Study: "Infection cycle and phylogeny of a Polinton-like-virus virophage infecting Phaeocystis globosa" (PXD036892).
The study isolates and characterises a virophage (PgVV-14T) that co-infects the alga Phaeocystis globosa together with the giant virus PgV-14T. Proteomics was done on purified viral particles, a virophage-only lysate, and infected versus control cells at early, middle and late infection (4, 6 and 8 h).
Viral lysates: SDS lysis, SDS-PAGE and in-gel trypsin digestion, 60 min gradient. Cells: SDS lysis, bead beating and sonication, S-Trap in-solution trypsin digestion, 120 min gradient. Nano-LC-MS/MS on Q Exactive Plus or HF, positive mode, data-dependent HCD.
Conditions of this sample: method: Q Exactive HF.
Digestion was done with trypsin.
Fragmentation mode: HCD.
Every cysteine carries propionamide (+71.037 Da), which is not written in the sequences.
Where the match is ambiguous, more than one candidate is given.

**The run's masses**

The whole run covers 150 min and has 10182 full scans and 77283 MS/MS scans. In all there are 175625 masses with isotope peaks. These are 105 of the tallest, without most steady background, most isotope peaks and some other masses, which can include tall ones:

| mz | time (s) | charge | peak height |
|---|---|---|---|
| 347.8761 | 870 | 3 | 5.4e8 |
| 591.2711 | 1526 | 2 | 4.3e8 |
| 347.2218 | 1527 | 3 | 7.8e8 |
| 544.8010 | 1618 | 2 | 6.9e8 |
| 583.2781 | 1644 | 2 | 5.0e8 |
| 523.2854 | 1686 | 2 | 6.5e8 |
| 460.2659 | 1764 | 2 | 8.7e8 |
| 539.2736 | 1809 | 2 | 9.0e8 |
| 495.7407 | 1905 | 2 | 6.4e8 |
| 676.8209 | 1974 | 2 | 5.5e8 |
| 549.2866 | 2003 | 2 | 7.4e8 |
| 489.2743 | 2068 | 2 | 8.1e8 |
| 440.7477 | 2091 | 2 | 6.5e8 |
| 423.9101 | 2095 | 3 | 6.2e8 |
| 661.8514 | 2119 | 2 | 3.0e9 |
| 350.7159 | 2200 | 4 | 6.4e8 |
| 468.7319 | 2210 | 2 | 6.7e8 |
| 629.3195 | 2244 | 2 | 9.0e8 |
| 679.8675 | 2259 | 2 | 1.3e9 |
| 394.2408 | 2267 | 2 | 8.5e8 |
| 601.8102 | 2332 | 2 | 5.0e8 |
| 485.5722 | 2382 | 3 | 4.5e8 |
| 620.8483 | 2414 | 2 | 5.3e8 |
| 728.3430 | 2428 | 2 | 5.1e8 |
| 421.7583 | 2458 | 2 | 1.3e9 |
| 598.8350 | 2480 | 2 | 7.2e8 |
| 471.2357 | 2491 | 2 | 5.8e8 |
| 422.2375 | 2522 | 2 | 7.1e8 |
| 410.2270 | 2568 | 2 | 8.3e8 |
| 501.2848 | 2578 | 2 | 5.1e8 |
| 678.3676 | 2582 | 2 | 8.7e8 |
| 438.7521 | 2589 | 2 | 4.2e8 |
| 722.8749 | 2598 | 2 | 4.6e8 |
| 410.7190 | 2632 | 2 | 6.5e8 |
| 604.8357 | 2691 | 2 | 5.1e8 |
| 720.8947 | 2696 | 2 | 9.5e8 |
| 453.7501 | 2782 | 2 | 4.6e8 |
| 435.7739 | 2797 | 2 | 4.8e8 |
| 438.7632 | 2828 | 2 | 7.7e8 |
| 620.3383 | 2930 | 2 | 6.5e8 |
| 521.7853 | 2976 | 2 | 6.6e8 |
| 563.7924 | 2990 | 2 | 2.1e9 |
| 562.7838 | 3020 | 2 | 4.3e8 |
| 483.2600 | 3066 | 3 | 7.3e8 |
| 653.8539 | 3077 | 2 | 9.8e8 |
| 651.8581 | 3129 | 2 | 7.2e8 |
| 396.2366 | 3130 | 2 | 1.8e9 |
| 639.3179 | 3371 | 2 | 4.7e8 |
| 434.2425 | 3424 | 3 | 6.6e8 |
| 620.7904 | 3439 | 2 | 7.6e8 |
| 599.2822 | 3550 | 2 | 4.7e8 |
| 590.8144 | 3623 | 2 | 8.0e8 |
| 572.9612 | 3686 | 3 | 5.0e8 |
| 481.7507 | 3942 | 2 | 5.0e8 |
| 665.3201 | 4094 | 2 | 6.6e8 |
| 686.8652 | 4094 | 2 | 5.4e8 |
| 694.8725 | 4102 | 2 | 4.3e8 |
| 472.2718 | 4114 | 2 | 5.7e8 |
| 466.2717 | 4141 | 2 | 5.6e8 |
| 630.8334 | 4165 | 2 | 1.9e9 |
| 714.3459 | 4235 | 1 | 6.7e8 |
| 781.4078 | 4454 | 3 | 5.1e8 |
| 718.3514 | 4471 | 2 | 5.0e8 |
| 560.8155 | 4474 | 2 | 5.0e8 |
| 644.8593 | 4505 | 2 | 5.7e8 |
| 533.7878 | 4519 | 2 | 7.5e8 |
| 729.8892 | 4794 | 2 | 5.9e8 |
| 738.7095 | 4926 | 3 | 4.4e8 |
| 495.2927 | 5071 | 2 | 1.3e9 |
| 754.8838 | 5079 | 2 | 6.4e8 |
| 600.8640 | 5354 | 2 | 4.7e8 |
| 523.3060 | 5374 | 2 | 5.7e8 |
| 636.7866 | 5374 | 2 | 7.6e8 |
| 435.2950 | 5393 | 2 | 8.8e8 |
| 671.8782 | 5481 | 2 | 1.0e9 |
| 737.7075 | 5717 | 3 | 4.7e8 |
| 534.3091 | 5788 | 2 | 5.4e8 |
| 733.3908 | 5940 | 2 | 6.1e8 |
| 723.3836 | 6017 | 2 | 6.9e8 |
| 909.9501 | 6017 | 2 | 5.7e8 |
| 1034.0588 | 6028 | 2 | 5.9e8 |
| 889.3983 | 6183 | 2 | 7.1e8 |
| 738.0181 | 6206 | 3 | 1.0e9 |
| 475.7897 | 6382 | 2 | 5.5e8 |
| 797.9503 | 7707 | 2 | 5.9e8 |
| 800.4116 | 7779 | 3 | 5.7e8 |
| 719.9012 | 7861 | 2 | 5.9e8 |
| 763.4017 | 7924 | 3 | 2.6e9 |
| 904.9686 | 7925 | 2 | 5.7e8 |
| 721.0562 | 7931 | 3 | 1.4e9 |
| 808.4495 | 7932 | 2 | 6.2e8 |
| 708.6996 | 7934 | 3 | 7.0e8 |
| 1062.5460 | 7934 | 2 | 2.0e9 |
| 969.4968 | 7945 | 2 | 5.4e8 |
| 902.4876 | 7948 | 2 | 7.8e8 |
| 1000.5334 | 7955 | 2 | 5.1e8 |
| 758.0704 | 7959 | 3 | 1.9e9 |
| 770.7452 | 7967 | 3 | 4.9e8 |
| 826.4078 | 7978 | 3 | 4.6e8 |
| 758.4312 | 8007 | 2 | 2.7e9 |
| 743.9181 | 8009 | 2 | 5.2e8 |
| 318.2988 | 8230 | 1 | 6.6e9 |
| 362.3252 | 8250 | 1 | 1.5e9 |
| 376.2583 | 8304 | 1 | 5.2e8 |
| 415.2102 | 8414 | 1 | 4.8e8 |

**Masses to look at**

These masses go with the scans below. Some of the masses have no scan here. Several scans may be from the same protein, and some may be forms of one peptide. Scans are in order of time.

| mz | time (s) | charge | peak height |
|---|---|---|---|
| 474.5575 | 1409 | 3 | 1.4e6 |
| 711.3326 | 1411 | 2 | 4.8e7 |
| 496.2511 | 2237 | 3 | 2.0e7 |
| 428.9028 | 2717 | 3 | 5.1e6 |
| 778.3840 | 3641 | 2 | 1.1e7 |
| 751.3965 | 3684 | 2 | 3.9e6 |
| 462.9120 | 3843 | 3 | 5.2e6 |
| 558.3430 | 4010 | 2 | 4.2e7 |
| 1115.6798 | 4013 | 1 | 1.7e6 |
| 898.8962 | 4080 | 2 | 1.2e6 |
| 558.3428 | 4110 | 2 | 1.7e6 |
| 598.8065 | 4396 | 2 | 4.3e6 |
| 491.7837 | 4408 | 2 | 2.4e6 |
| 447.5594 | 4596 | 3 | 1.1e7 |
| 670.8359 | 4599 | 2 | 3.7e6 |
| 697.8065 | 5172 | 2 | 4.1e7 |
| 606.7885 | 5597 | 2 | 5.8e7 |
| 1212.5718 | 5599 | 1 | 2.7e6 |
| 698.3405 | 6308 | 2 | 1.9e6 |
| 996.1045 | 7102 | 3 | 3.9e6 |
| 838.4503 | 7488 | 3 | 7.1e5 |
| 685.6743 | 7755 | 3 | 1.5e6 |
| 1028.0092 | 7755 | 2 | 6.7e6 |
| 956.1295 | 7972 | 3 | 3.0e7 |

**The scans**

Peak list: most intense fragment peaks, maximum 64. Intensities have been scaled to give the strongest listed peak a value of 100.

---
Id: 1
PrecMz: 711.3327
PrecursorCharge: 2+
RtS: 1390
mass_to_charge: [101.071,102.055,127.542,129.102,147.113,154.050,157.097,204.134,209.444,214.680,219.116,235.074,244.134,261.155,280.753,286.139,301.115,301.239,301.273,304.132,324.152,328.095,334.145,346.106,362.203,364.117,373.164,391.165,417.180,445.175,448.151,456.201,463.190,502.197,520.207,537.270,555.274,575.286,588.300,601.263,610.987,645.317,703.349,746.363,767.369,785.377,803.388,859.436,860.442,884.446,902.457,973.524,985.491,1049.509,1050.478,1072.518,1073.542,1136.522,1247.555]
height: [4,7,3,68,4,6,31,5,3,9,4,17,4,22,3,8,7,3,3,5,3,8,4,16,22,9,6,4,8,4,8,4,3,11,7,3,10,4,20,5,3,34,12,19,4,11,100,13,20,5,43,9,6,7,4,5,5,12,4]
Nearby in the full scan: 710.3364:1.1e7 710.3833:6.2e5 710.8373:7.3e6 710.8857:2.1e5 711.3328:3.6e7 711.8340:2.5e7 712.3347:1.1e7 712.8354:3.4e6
Identified fragments: immonium E 102.055, a2 129.102, y1 147.113, b2 157.097, y2 204.134, int. SM(+15.99) 235.074, y3 261.155, b3 286.139, int. M(+15.99)VG 304.132, int. SM(+15.99)V 334.145, int. ESM(+15.99)-H2O 346.106, y4 362.203, int. ESM(+15.99) 364.117, int. SM(+15.99)VG 391.165, b5-H2O 502.197, b5 520.207, b6-CH4SO 555.274, y6 588.300, b6-H2O 601.263, y7 645.317, y8 746.363, y9-H2O 785.377, y9 803.388, y10-H2O 884.446, y10 902.457, y11-CH4SO 985.491, y12 1136.522, y13-H2O 1247.555
Best match: GVESM(+15.99)VGTGPETGGK
Confidence: 0.99
Other contenders: none close
Source protein: Uncharacterized protein (PANT1444_LOCUS3795, A0A7S0E4M1, Phaeocystis antarctica)

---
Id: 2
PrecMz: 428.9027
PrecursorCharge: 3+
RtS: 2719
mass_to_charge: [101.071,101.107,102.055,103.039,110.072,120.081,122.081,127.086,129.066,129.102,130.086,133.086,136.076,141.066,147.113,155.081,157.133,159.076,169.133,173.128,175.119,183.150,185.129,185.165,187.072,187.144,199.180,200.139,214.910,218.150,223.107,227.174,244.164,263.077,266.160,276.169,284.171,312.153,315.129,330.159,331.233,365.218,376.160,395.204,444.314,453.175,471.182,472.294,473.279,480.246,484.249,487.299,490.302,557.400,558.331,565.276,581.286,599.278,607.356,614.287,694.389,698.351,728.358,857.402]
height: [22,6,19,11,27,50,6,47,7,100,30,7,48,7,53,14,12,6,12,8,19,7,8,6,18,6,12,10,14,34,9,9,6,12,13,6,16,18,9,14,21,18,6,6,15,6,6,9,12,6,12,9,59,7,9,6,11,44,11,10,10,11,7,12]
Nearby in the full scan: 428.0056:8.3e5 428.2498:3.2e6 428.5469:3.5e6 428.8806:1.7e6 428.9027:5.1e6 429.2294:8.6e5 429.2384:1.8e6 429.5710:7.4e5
Identified fragments: no assignments
Best match: none found

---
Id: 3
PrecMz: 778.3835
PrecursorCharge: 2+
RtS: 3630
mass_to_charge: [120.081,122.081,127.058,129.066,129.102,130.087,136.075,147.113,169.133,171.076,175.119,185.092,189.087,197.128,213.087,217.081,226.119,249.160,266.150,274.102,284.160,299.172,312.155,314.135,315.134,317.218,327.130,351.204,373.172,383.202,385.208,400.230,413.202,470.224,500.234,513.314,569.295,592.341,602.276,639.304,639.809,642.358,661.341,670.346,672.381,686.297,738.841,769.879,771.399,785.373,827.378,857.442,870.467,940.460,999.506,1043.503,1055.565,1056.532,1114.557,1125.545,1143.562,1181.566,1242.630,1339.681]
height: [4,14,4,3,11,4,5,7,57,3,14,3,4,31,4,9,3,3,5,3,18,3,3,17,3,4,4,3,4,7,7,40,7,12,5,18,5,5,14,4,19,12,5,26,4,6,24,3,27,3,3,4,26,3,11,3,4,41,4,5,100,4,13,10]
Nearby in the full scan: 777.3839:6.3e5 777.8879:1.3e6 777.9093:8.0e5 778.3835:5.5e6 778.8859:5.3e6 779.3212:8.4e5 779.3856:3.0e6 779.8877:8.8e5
Identified fragments: int. PV-CO 169.133, y1 175.119, int. DP-CO 185.092, a2 189.087, int. PV 197.128, int. DP 213.087, b2 217.081, int. PVS-H2O 266.150, int. SGE 274.102, int. PVS 284.160, int. DPV 312.155, b3 314.135, int. VSGE 373.172, y3-H2O 383.202, a4 385.208, b4 413.202, int. PVSGE 470.224, b5 500.234, int. PVSGEV 569.295, y12-H2O 2+ 661.341, y12 2+ 670.346, b7 686.297, y6 771.399, b8 785.373, y7 870.467, y8 999.506, y9 1056.532, y10-H2O 1125.545, y10 1143.562, y11 1242.630, y12 1339.681
Best match: TDPVSGEVQELPER
Confidence: 0.98
Other contenders: none close
Source protein: DEAD/DEAH-box helicase domain-containing protein (PANT1444_LOCUS21453, A0A7S0I5S7, Phaeocystis antarctica)

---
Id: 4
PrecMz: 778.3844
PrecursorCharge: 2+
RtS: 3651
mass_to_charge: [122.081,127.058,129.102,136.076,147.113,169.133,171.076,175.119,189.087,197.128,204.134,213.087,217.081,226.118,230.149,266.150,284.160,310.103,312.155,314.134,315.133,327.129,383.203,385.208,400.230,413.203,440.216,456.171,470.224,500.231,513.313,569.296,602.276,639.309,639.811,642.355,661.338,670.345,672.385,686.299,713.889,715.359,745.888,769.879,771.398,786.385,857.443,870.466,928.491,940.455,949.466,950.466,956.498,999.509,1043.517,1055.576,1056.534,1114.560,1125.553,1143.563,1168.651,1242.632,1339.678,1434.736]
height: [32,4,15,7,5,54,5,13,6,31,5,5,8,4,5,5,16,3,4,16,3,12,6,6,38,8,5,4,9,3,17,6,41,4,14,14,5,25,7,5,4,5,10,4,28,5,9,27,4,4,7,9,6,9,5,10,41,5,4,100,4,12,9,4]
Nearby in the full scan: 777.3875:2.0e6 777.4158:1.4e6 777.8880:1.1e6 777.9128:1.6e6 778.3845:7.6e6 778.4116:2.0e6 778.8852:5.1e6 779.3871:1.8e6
The same precursor as scan 3 and at about the same time. Shared peaks include that scan's y6, y7, y8, y9, y10, y11, y12 and y12 2+.
Identified fragments: int. PV-CO 169.133, y1 175.119, a2 189.087, int. PV 197.128, int. DP 213.087, b2 217.081, int. PVS-H2O 266.150, int. PVS 284.160, int. DPV 312.155, b3 314.134, y3-H2O 383.203, a4 385.208, b4 413.203, int. PVSGE 470.224, b5 500.231, int. PVSGEV 569.296, y12-H2O 2+ 661.338, y12 2+ 670.345, b7 686.299, y6 771.398, y7 870.466, y8 999.509, y9 1056.534, y10-H2O 1125.553, y10 1143.563, y11 1242.632, y12 1339.678
Best match: TDPVSGEVQELPER
Confidence: 0.95
Other contenders: none close
Source protein: DEAD/DEAH-box helicase domain-containing protein (PANT1444_LOCUS21453, A0A7S0I5S7, Phaeocystis antarctica)

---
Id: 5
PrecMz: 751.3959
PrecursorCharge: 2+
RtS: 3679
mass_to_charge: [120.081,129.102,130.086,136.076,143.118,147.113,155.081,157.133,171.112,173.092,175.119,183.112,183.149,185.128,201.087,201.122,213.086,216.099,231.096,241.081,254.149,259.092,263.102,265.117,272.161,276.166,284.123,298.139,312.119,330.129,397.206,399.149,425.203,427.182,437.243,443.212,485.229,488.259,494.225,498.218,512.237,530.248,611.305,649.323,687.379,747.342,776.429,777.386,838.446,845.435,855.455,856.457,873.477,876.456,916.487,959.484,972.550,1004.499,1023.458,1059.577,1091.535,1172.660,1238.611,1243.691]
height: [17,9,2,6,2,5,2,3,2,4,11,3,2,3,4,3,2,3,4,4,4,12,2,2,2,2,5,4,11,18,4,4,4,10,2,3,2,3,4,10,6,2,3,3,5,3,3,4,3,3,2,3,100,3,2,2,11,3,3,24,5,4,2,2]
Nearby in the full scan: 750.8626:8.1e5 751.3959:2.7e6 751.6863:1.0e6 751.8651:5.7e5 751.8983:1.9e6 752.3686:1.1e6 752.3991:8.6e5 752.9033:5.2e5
Identified fragments: int. TA-H2O 155.081, int. AL-CO 157.133, int. TA 173.092, y1 175.119, int. LS-H2O 183.112, int. AL 185.128, int. EA 201.087, int. LS 201.122, int. SQ 216.099, a2 231.096, b2-H2O 241.081, int. ALS-H2O 254.149, b2 259.092, int. ALS 272.161, y2 276.166, b3-H2O 312.119, b3 330.129, b4-H2O 425.203, y8 2+ 437.243, b4 443.212, b5-H2O 512.237, b5 530.248, b6-H2O 611.305, y7 776.429, y8-NH3 856.457, y8 873.477, y9 972.550, y10 1059.577, y11 1172.660, y12 1243.691
Best match: EEALSVPSQTAITR
Confidence: 0.99
Other contenders: none close
Source protein: Band 7 domain-containing protein (PANT1444_LOCUS3344, A0A7S0E4V6, Phaeocystis antarctica)

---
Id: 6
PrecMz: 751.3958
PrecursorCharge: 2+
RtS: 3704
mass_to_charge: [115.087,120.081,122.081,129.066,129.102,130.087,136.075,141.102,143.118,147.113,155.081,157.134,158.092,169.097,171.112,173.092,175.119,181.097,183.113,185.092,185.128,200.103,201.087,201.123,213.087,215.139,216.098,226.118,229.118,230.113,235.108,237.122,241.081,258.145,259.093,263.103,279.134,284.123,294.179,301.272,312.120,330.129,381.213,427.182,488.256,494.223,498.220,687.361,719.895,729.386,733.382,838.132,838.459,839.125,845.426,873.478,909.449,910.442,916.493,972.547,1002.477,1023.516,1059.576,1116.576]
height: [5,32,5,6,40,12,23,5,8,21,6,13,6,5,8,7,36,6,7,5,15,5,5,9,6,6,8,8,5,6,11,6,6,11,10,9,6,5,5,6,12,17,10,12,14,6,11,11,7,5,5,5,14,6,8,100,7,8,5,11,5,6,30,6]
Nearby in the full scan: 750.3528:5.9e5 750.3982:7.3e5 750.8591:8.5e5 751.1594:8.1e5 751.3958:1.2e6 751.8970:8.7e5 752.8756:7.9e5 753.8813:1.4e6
The same precursor as scan 5 and at about the same time. The peaks in common include scan 5's b2, b3, y1, y8, y9 and y10.
Identified fragments: y1-NH3 158.092, y1 175.119, b2-H2O 241.081, b2 259.093, b3-H2O 312.120, b3 330.129, y8 873.478, y9 972.547, y10 1059.576
Best match: EEALSVPSQTAITR
Confidence: 0.90
Other contenders: none close
Source protein: Band 7 domain-containing protein (PANT1444_LOCUS3344, A0A7S0E4V6, Phaeocystis antarctica)

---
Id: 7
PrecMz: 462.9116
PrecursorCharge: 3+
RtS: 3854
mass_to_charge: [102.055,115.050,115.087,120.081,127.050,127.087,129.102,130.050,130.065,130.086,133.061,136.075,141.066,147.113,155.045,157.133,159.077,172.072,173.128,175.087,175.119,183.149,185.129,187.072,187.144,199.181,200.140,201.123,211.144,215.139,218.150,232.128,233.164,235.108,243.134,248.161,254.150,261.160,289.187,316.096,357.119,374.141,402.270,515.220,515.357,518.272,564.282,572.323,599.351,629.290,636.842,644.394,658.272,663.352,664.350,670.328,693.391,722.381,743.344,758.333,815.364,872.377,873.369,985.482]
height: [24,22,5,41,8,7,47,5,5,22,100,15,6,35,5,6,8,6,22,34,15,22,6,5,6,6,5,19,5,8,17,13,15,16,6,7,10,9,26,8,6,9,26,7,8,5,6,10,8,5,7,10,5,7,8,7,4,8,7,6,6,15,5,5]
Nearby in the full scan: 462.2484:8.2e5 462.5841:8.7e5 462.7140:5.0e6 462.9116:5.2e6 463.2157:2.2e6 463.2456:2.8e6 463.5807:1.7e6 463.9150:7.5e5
Identified fragments: immonium E 102.055, b2 115.050, y1-H2O 129.102, y1-NH3 130.086, y1 147.113, y2-H2O 200.140, y2-NH3 201.123, y2 218.150, y3 289.187, y4 402.270, b5 515.220, y5 515.357, y10 2+ 572.323, y11 2+ 636.842, y6 644.394, b8 872.377
Best match: GGEDRVEEIIAAK
Confidence: 0.99
Other contenders: none close
Source protein: Uncharacterized protein (PANT1444_LOCUS11002, A0A7S0HPY3, Phaeocystis antarctica)

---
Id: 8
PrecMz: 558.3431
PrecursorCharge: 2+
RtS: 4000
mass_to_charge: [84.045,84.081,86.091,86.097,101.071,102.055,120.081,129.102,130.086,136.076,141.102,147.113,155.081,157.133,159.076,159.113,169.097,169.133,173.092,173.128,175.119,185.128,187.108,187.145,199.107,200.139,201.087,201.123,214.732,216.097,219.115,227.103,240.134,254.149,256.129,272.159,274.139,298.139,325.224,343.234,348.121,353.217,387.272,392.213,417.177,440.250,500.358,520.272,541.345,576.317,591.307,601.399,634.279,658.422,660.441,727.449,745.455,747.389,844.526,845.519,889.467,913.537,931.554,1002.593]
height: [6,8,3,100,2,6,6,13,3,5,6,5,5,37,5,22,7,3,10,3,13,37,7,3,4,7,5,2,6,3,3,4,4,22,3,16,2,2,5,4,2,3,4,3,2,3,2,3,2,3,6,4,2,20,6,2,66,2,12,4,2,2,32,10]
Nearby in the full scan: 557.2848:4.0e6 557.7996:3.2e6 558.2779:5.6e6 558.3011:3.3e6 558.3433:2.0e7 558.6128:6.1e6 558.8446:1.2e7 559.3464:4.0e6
Identified fragments: immonium L/I 86.097, a2 157.133, int. AS 159.076, int. SV-CO 159.113, int. SV-H2O 169.097, y1 175.119, b2 185.128, int. SV 187.108, b3-H2O 254.149, int. SVS-H2O 256.129, b3 272.159, int. SVS 274.139, b4-H2O 353.217, y3 387.272, b5-H2O 440.250, y4 500.358, y5 601.399, y6 658.422, y7-H2O 727.449, y7 745.455, y8 844.526, y9-H2O 913.537, y9 931.554, y10 1002.593
Best match: IASVSGTIVLR
Confidence: 0.99
Other contenders: none close
Source protein: Nitrate/nitrite transporter (PANT1444_LOCUS3289, A0A7S0E3J4, Phaeocystis antarctica)

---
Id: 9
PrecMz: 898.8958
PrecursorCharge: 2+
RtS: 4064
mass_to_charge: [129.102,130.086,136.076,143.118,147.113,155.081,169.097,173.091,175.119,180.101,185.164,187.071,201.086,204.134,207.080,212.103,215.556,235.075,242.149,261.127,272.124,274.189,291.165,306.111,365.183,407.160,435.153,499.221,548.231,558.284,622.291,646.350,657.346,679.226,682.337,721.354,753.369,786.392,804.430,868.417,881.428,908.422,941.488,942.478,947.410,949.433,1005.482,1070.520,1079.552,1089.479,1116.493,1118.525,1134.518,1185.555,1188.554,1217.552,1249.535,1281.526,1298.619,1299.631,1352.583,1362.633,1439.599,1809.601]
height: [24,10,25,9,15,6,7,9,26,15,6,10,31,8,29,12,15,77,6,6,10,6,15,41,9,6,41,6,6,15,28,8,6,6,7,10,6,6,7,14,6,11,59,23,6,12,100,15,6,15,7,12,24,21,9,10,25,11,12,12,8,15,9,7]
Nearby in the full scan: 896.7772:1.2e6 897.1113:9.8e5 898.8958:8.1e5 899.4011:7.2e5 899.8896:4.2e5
Identified fragments: no assignments
Best match: unknown

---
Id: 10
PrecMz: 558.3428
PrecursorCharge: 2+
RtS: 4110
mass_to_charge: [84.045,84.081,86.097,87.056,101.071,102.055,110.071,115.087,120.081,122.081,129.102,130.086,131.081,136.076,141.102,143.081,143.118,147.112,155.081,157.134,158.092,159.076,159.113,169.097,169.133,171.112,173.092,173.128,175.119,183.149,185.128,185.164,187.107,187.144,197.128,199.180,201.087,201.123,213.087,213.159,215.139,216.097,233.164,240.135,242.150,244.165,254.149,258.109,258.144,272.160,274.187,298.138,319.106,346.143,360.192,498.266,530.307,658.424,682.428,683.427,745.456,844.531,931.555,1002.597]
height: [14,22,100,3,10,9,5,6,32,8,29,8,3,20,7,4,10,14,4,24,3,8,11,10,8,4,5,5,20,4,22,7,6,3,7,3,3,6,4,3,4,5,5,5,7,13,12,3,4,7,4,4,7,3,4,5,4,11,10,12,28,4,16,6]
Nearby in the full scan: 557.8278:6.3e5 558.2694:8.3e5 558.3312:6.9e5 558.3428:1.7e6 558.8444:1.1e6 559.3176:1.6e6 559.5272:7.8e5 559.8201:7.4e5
Same precursor as scan 8, but 2 min later. Recurring here: that scan's b2, b3, y1, y6, y7, y8, y9 and y10.
Identified fragments: immonium L/I 86.097, int. AS-CO 131.081, a2 157.134, y1-NH3 158.092, int. AS 159.076, int. SV-CO 159.113, int. SV-H2O 169.097, y1 175.119, b2 185.128, int. IV-CO 185.164, int. SV 187.107, int. TI-CO 187.144, int. TI-H2O 197.128, int. IV 213.159, int. TI 215.139, int. ASV-H2O 240.135, a3 244.165, b3-H2O 254.149, int. ASV 258.144, b3 272.160, y6 658.424, y7 745.456, y8 844.531, y9 931.555, y10 1002.597
Best match: IASVSGTIVLR
Confidence: 0.99
Other contenders: none close
Source protein: Nitrate/nitrite transporter (PANT1444_LOCUS3289, A0A7S0E3J4, Phaeocystis antarctica)

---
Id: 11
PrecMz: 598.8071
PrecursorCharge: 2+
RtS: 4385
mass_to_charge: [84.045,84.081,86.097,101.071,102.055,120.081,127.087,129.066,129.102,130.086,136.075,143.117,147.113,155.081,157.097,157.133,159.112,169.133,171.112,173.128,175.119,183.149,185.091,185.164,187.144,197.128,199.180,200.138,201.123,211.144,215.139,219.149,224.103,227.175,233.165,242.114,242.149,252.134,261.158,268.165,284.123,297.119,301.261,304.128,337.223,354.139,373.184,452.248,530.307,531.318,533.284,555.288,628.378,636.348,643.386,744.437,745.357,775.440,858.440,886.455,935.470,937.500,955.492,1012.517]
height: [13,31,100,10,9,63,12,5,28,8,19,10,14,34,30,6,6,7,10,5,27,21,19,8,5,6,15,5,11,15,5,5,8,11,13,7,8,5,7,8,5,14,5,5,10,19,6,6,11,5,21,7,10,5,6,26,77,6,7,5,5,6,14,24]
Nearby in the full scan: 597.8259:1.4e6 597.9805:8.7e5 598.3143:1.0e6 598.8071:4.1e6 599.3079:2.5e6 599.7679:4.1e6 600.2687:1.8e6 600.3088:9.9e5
Identified fragments: immonium L/I 86.097, immonium F 120.081, int. PG-CO 127.087, int. PG 155.081, a2 157.097, y1 175.119, int. PL-CO 183.149, b2 185.091, int. PL 211.144, b3-H2O 224.103, b3 242.114, int. PGP 252.134, int. GPL 268.165, y7 2+ 373.184, b5 452.248, y5 533.284, y11 2+ 555.288, y7 745.357, y8 858.440, y9-H2O 937.500, y9 955.492, y10 1012.517
Best match: SPGPLPDGFGPR
Confidence: 0.99
Other contenders: none close
Source protein: peptidylprolyl isomerase (PANT1444_LOCUS21079, A0A7S0I5D0, Phaeocystis antarctica)

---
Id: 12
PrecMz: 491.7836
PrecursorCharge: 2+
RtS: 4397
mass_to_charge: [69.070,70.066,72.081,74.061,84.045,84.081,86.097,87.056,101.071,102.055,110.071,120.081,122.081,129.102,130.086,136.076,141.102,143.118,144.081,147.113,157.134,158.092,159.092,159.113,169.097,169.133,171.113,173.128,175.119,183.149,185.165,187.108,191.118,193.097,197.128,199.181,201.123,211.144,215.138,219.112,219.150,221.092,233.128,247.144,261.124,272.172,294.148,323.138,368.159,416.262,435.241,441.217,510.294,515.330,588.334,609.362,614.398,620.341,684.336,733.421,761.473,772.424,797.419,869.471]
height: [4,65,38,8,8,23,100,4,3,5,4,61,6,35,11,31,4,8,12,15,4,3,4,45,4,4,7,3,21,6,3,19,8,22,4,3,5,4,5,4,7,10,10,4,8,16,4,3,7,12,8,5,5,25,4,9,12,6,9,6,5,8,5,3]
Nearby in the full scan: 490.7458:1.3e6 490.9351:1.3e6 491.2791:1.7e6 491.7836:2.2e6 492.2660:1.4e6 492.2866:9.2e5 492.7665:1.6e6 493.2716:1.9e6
Identified fragments: immonium P 70.066, immonium V 72.081, immonium K-NH3 84.081, immonium L/I 86.097, y1-H2O 129.102, y1-NH3 130.086, immonium Y 136.076, y1 147.113, a2 183.149, b2 211.144, y7 2+ 435.241, y4 510.294, y5 609.362, y6 772.424, y7 869.471
Best match: IPYVYSLK
Confidence: 0.99
Other contenders: none close
Source protein: Band 7 domain-containing protein (PANT1444_LOCUS3344, A0A7S0E4V6, Phaeocystis antarctica)

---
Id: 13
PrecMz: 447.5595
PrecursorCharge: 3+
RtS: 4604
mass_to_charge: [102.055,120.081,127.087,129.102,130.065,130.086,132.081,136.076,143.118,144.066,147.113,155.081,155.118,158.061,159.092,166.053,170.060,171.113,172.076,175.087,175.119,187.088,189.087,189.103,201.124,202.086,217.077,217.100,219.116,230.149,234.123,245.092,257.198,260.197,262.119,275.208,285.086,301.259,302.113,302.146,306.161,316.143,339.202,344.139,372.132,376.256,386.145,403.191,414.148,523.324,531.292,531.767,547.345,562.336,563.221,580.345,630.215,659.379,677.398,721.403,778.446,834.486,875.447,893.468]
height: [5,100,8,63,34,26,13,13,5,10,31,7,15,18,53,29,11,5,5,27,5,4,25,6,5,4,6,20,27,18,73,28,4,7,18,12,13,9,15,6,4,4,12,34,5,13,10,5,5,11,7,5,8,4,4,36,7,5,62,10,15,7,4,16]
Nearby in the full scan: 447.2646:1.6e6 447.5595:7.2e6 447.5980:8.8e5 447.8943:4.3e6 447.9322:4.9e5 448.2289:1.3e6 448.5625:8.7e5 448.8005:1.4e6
Identified fragments: immonium F 120.081, int. PG-CO 127.087, y1-H2O 129.102, y1-NH3 130.086, y1 147.113, int. PG 155.081, immonium W 159.092, int. TK 230.149, a2 234.123, b2-NH3 245.092, y2-H2O 257.198, b2 262.119, y2 275.208, int. WD 302.113, y6 2+ 339.202, y3 376.256, y4 523.324, int. PGFTK 531.292, y9-NH3 2+ 531.767, y5-H2O 562.336, b4 563.221, y5 580.345, y6 677.398, y7 778.446, y8 893.468
Best match: NFWDTPGFTKK
Confidence: 0.99
Other contenders: none close
Source protein: Uncharacterized protein (PANT1444_LOCUS3795, A0A7S0E4M1, Phaeocystis antarctica)

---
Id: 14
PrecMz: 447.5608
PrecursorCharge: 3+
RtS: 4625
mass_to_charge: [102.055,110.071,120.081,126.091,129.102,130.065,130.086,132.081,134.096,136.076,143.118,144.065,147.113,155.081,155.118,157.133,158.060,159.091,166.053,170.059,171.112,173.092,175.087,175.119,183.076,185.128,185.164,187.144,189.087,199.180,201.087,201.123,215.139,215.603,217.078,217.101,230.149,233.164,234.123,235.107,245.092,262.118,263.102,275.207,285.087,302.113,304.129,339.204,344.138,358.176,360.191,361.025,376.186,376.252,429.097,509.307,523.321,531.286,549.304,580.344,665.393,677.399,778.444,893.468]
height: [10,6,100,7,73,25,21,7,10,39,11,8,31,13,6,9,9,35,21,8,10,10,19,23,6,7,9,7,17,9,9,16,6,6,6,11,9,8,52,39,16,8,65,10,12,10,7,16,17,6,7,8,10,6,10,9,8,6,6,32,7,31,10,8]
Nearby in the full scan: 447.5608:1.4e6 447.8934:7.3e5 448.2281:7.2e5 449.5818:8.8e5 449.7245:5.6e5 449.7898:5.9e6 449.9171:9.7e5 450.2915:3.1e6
The same precursor as scan 13 and at about the same time. The peaks in common include that scan's y2, y3, y4, y5, y6, y6 2+, y7 and y8.
Identified fragments: immonium F 120.081, y1-H2O 129.102, y1-NH3 130.086, y1 147.113, immonium W 159.091, a2 234.123, b2-NH3 245.092, b2 262.118, y2 275.207, y6 2+ 339.204, y3 376.252, y4 523.321, y5 580.344, y6 677.399, y7 778.444, y8 893.468
Best match: NFWDTPGFTKK
Confidence: 0.99
Other contenders: none close
Source protein: Uncharacterized protein (PANT1444_LOCUS3795, A0A7S0E4M1, Phaeocystis antarctica)

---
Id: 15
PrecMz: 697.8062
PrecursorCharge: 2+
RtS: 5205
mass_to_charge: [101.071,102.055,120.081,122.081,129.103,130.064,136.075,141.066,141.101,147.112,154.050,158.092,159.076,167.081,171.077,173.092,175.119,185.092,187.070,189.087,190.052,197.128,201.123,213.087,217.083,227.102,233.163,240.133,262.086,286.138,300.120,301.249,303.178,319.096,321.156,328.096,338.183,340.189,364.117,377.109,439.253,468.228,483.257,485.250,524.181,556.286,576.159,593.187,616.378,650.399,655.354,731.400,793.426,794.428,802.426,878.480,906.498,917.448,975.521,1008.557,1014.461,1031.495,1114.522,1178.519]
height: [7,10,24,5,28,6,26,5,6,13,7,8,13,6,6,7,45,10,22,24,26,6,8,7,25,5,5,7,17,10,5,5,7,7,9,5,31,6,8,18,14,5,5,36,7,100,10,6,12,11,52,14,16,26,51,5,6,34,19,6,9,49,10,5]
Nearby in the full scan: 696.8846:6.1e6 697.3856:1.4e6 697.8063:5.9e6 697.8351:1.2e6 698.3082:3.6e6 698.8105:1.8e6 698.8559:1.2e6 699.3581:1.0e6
Identified fragments: immonium E 102.055, immonium F 120.081, immonium Y 136.075, y1-NH3 158.092, y1 175.119, a2 189.087, b2 217.083, int. M(+15.99)N 262.086, b3-CH4SO 300.120, y2-NH3 321.156, y2 338.183, b3 364.117, int. M(+15.99)ND 377.109, y3-NH3 468.228, y3 485.250, int. M(+15.99)NDF 524.181, y4 556.286, b5-NH3 576.159, b5 593.187, y5 655.354, y6 802.426, y7 917.448, y8-NH3 1014.461, y8 1031.495, y9 1178.519
Best match: SEM(+15.99)NDFVAFYR
Confidence: 0.99
Other contenders: none close
Source protein: Photosystem II 11 kDa protein (PANT1444_LOCUS4528, A0A7S0E6P6, Phaeocystis antarctica)

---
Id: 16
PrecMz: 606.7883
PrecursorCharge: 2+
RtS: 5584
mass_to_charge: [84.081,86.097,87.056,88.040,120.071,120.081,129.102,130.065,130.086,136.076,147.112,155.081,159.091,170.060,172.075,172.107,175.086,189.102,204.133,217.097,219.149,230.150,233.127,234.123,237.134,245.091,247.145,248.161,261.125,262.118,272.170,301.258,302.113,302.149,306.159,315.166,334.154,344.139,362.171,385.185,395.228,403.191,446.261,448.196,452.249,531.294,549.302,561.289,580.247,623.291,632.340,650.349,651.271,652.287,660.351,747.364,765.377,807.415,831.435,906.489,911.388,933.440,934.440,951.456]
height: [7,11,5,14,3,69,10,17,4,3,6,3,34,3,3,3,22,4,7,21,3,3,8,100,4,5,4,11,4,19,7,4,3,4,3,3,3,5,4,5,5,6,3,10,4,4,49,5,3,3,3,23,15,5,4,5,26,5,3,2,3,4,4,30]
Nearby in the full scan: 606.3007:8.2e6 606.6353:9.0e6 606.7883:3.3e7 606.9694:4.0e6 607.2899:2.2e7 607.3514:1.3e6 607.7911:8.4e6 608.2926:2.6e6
Against scan 13, the neutral mass is about 128.09 Da lighter. The peaks in common include that scan's b2 and y1. Moved by the same mass: scan 13's y3 to 248.161 (y2 here), y4 to 395.228 (y3 here), y5 to 452.249 (y4 here), y6 to 549.302 (y5 here), y7 to 650.349 (y6 here).
Identified fragments: immonium K-NH3 84.081, a1 87.056, immonium D 88.040, immonium F 120.081, y1-H2O 129.102, y1-NH3 130.086, y1 147.112, int. PG 155.081, immonium W 159.091, y2-H2O 230.150, a2 234.123, b2-NH3 245.091, y2 248.161, b2 262.118, int. WD 302.113, int. PGF 302.149, int. FW-CO 306.159, int. FW 334.154, y3 395.228, b3 448.196, y4 452.249, y5-H2O 531.294, y5 549.302, y6-H2O 632.340, y6 650.349, y7-H2O 747.364, y7 765.377, y8-H2O 933.440, y8-H2O isotope 934.440, y8 951.456
Best match: NFWDTPGFTK
Confidence: 0.99
Other contenders: none close
Source protein: Uncharacterized protein (PANT1444_LOCUS3795, A0A7S0E4M1, Phaeocystis antarctica)

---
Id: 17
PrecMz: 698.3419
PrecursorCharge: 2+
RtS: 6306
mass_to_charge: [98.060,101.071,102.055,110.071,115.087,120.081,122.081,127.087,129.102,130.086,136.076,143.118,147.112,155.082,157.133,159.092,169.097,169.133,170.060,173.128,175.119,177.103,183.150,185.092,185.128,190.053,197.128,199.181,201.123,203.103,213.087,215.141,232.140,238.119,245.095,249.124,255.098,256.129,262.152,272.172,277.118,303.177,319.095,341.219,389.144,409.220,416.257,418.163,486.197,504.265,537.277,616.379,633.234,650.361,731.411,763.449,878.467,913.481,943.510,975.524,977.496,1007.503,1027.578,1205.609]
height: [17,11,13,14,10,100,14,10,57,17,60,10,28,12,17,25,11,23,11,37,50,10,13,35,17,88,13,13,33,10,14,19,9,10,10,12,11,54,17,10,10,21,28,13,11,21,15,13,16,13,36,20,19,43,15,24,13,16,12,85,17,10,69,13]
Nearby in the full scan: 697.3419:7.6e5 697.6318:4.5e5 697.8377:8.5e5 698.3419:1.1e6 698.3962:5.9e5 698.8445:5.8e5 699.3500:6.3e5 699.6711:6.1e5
Identified fragments: immonium F 120.081, a2 157.133, y1 175.119, b2 185.128, y3 303.177, y9 1007.503
Best match: AIM(+15.99)GPVM(+15.99)DVFGAR
Confidence: 0.90
Other contenders: none close
Source protein: Nitrate/nitrite transporter (PANT1444_LOCUS3289, A0A7S0E3J4, Phaeocystis antarctica)

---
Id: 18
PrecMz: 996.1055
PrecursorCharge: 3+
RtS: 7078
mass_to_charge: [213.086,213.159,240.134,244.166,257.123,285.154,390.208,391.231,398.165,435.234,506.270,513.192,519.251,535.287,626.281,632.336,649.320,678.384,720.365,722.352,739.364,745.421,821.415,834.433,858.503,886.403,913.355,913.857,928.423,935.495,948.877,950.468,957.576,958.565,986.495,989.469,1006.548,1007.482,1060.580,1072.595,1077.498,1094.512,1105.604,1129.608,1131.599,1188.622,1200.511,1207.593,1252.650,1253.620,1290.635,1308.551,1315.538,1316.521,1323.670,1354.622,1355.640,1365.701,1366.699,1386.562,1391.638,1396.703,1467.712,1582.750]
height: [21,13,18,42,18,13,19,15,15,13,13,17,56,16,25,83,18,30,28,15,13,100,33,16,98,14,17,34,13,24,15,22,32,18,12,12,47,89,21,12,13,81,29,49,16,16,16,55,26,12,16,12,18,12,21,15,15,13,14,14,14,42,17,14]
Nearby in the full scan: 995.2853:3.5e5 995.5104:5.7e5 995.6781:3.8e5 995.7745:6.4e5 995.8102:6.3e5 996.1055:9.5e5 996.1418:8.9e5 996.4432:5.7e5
Identified fragments: no assignments
Best match: no reliable match

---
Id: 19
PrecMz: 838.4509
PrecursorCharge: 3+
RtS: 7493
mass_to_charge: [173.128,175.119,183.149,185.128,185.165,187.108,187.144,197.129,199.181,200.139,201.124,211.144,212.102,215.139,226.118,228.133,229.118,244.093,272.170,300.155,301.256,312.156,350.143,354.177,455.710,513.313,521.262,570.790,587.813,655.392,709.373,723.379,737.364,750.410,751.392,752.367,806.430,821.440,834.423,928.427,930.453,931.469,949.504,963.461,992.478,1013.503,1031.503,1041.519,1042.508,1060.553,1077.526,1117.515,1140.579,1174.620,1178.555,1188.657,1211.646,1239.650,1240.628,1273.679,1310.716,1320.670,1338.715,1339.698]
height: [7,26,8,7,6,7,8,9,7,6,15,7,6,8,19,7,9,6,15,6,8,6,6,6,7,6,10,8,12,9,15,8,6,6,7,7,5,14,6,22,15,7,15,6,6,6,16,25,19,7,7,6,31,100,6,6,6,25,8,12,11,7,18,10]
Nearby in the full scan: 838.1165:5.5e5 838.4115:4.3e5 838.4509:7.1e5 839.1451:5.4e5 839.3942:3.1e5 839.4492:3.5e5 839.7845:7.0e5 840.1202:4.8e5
Identified fragments: y1 175.119, int. VP 197.129, int. VE-CO 201.124, int. PQ 226.118, int. VE 229.118, int. PQQ 354.177, b8-H2O 2+ 455.710, b9 2+ 521.262, b10 2+ 570.790, y10 2+ 587.813, b13-H2O 2+ 709.373, y6 750.410, y7 821.440, b8 928.427, y8 949.504, b9 1041.519, y9-NH3 1060.553, b10 1140.579, y10 1174.620, a11 1211.646, b11 1239.650, y11 1273.679, a12 1310.716, b12 1338.715
Best match: RDTPWNTGLVVVPQQAAYIVER at M+1
Confidence: 0.90
Other contenders: none close
Source protein: Band 7 domain-containing protein (PANT1444_LOCUS3344, A0A7S0E4V6, Phaeocystis antarctica)

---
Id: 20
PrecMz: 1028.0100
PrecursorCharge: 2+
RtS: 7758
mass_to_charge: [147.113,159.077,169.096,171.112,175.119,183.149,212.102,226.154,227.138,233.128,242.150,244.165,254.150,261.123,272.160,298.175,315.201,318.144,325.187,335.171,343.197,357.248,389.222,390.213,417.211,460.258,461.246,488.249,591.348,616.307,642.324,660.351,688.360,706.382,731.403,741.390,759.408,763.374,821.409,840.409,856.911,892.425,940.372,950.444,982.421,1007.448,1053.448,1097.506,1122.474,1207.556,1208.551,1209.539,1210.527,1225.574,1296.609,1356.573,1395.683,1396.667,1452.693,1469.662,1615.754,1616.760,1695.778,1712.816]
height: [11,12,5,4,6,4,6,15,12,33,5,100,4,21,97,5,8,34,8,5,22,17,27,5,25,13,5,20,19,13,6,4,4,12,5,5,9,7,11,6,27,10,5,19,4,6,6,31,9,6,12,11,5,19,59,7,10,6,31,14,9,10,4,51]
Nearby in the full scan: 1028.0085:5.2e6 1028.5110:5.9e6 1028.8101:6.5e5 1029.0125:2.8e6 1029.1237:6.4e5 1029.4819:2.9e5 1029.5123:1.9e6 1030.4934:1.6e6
Identified fragments: y1 147.113, b2 159.077, int. AP 169.096, int. GL 171.112, y2-H2O 226.154, y2-NH3 227.138, int. PY-CO 233.128, int. GLA 242.150, y2 244.165, b3-H2O 254.150, int. PY 261.123, b3 272.160, a4 315.201, int. PYG 318.144, b4-H2O 325.187, b4 343.197, y3 357.248, int. PYGV 417.211, int. PYGVA 488.249, y5 591.348, int. PYGVAQ 616.307, b7-H2O 642.324, y6-H2O 688.360, y6 706.382, a8 731.403, b8-H2O 741.390, b8 759.408, y7 821.409, y15 2+ 856.911, y16 2+ 892.425, y8 950.444, y9 1097.506, y10-H2O 1207.556, y10-NH3 1208.551, y10 1225.574, y11 1296.609, y12 1395.683, y13 1452.693, y14 1615.754, y14 isotope 1616.760, y15-NH3 1695.778, y15 1712.816
Best match: TGLAPYGVAQFQ(+0.98)DDSFLPK
Confidence: 0.99
Other contenders: none close
Source protein: Uncharacterized protein (PANT1444_LOCUS11002, A0A7S0HPY3, Phaeocystis antarctica)

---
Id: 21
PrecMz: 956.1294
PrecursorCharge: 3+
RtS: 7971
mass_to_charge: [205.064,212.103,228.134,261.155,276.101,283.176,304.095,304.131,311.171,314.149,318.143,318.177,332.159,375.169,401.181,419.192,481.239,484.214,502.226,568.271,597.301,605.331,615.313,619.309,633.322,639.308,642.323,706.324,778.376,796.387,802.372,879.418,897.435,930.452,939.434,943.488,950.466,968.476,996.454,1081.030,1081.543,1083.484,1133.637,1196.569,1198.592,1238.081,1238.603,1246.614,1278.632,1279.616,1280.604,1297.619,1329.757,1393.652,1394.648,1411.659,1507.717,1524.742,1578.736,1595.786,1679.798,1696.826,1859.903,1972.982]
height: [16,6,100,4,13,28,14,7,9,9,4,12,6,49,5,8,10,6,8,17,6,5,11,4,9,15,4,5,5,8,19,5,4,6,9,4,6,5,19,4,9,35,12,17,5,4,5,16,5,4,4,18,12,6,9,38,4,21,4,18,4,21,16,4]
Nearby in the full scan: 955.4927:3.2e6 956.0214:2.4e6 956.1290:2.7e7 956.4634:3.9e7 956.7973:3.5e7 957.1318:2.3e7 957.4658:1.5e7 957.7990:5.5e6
Identified fragments: int. GM(+15.99) 205.064, b3 228.134, y2 261.155, int. AGM(+15.99) 276.101, b4-CH4SO 311.171, int. PSF-H2O 314.149, y3 318.177, int. PSF 332.159, b4 375.169, int. PSFS 419.192, y4 481.239, y5 568.271, int. PSFSTL 633.322, y6 639.308, b7-CH4SO 642.323, b7 706.324, y7 802.372, y17 2+ 930.452, y8 939.434, b10-CH4SO 943.488, y9 996.454, y20 2+ 1081.030, y10 1083.484, y11 1196.569, y23 2+ 1246.614, b13-CH4SO 1278.632, y12-H2O 1279.616, y12 1297.619, y13-H2O 1393.652, y13-H2O isotope 1394.648, y13 1411.659, y14-NH3 1507.717, y14 1524.742, y15 1595.786, y16-NH3 1679.798, y16 1696.826, y17 1859.903, y18 1972.982
Best match: VAGM(+15.99)PSFSTLYTAINTLSGHYASYGNK
Confidence: 0.99
Other contenders: none close
Source protein: Photosystem II 11 kDa protein (PANT1444_LOCUS4528, A0A7S0E6P6, Phaeocystis antarctica)

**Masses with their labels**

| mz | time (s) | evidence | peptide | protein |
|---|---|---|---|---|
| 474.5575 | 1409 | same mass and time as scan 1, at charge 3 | GVESM(+15.99)VGTGPETGGK | Uncharacterized protein (A0A7S0E4M1) |
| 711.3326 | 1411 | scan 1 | GVESM(+15.99)VGTGPETGGK | Uncharacterized protein (A0A7S0E4M1) |
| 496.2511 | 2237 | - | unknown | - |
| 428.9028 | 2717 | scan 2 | unknown | - |
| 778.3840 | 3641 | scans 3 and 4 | TDPVSGEVQELPER | DEAD/DEAH-box helicase domain-containing protein (A0A7S0I5S7) |
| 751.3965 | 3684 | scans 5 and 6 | EEALSVPSQTAITR | Band 7 domain-containing protein (A0A7S0E4V6) |
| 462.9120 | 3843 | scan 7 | GGEDRVEEIIAAK | Uncharacterized protein (A0A7S0HPY3) |
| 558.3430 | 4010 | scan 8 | IASVSGTIVLR | Nitrate/nitrite transporter (A0A7S0E3J4) |
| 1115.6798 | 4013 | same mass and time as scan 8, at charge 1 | IASVSGTIVLR | Nitrate/nitrite transporter (A0A7S0E3J4) |
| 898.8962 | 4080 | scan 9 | unknown | - |
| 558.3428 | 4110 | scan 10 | IASVSGTIVLR | Nitrate/nitrite transporter (A0A7S0E3J4) |
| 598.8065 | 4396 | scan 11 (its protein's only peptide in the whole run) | SPGPLPDGFGPR | peptidylprolyl isomerase (A0A7S0I5D0) (rests on one peptide) |
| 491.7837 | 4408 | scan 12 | IPYVYSLK | Band 7 domain-containing protein (A0A7S0E4V6) |
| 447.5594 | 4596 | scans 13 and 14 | NFWDTPGFTKK | Uncharacterized protein (A0A7S0E4M1) |
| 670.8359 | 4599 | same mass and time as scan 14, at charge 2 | NFWDTPGFTKK | Uncharacterized protein (A0A7S0E4M1) |
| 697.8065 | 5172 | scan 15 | SEM(+15.99)NDFVAFYR | Photosystem II 11 kDa protein (A0A7S0E6P6) |
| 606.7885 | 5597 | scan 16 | NFWDTPGFTK | Uncharacterized protein (A0A7S0E4M1) |
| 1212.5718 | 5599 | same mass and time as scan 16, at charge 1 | NFWDTPGFTK | Uncharacterized protein (A0A7S0E4M1) |
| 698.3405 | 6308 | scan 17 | AIM(+15.99)GPVM(+15.99)DVFGAR | Nitrate/nitrite transporter (A0A7S0E3J4) |
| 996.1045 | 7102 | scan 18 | unknown | - |
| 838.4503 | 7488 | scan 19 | RDTPWNTGLVVVPQQAAYIVER at M+1 | Band 7 domain-containing protein (A0A7S0E4V6) |
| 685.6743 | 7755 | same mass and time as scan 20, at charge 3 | TGLAPYGVAQFQ(+0.98)DDSFLPK | Uncharacterized protein (A0A7S0HPY3) |
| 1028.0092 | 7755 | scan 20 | TGLAPYGVAQFQ(+0.98)DDSFLPK | Uncharacterized protein (A0A7S0HPY3) |
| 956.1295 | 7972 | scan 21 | VAGM(+15.99)PSFSTLYTAINTLSGHYASYGNK | Photosystem II 11 kDa protein (A0A7S0E6P6) |

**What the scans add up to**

- Scans 1, 13, 14 and 16: 3 peptides of Uncharacterized protein (PANT1444_LOCUS3795, A0A7S0E4M1, Phaeocystis antarctica). These scans cover residues 28-42 and 157-167 of its 225 residues.
- Scans 5, 6, 12 and 19: 3 peptides of Band 7 domain-containing protein (PANT1444_LOCUS3344, A0A7S0E4V6, Phaeocystis antarctica). These scans cover residues 18-39 and 61-82 of its 364 residues.
- Scans 7 and 20: 2 peptides of Uncharacterized protein (PANT1444_LOCUS11002, A0A7S0HPY3, Phaeocystis antarctica). These scans cover residues 152-164 and 314-332 of its 361 residues.
- Scans 8, 10 and 17: 2 peptides of Nitrate/nitrite transporter (PANT1444_LOCUS3289, A0A7S0E3J4, Phaeocystis antarctica). These scans cover residues 111-134 of its 519 residues.
- Scans 15 and 21: 2 peptides of Photosystem II 11 kDa protein (PANT1444_LOCUS4528, A0A7S0E6P6, Phaeocystis antarctica). These scans cover residues 99-109 and 114-140 of its 166 residues.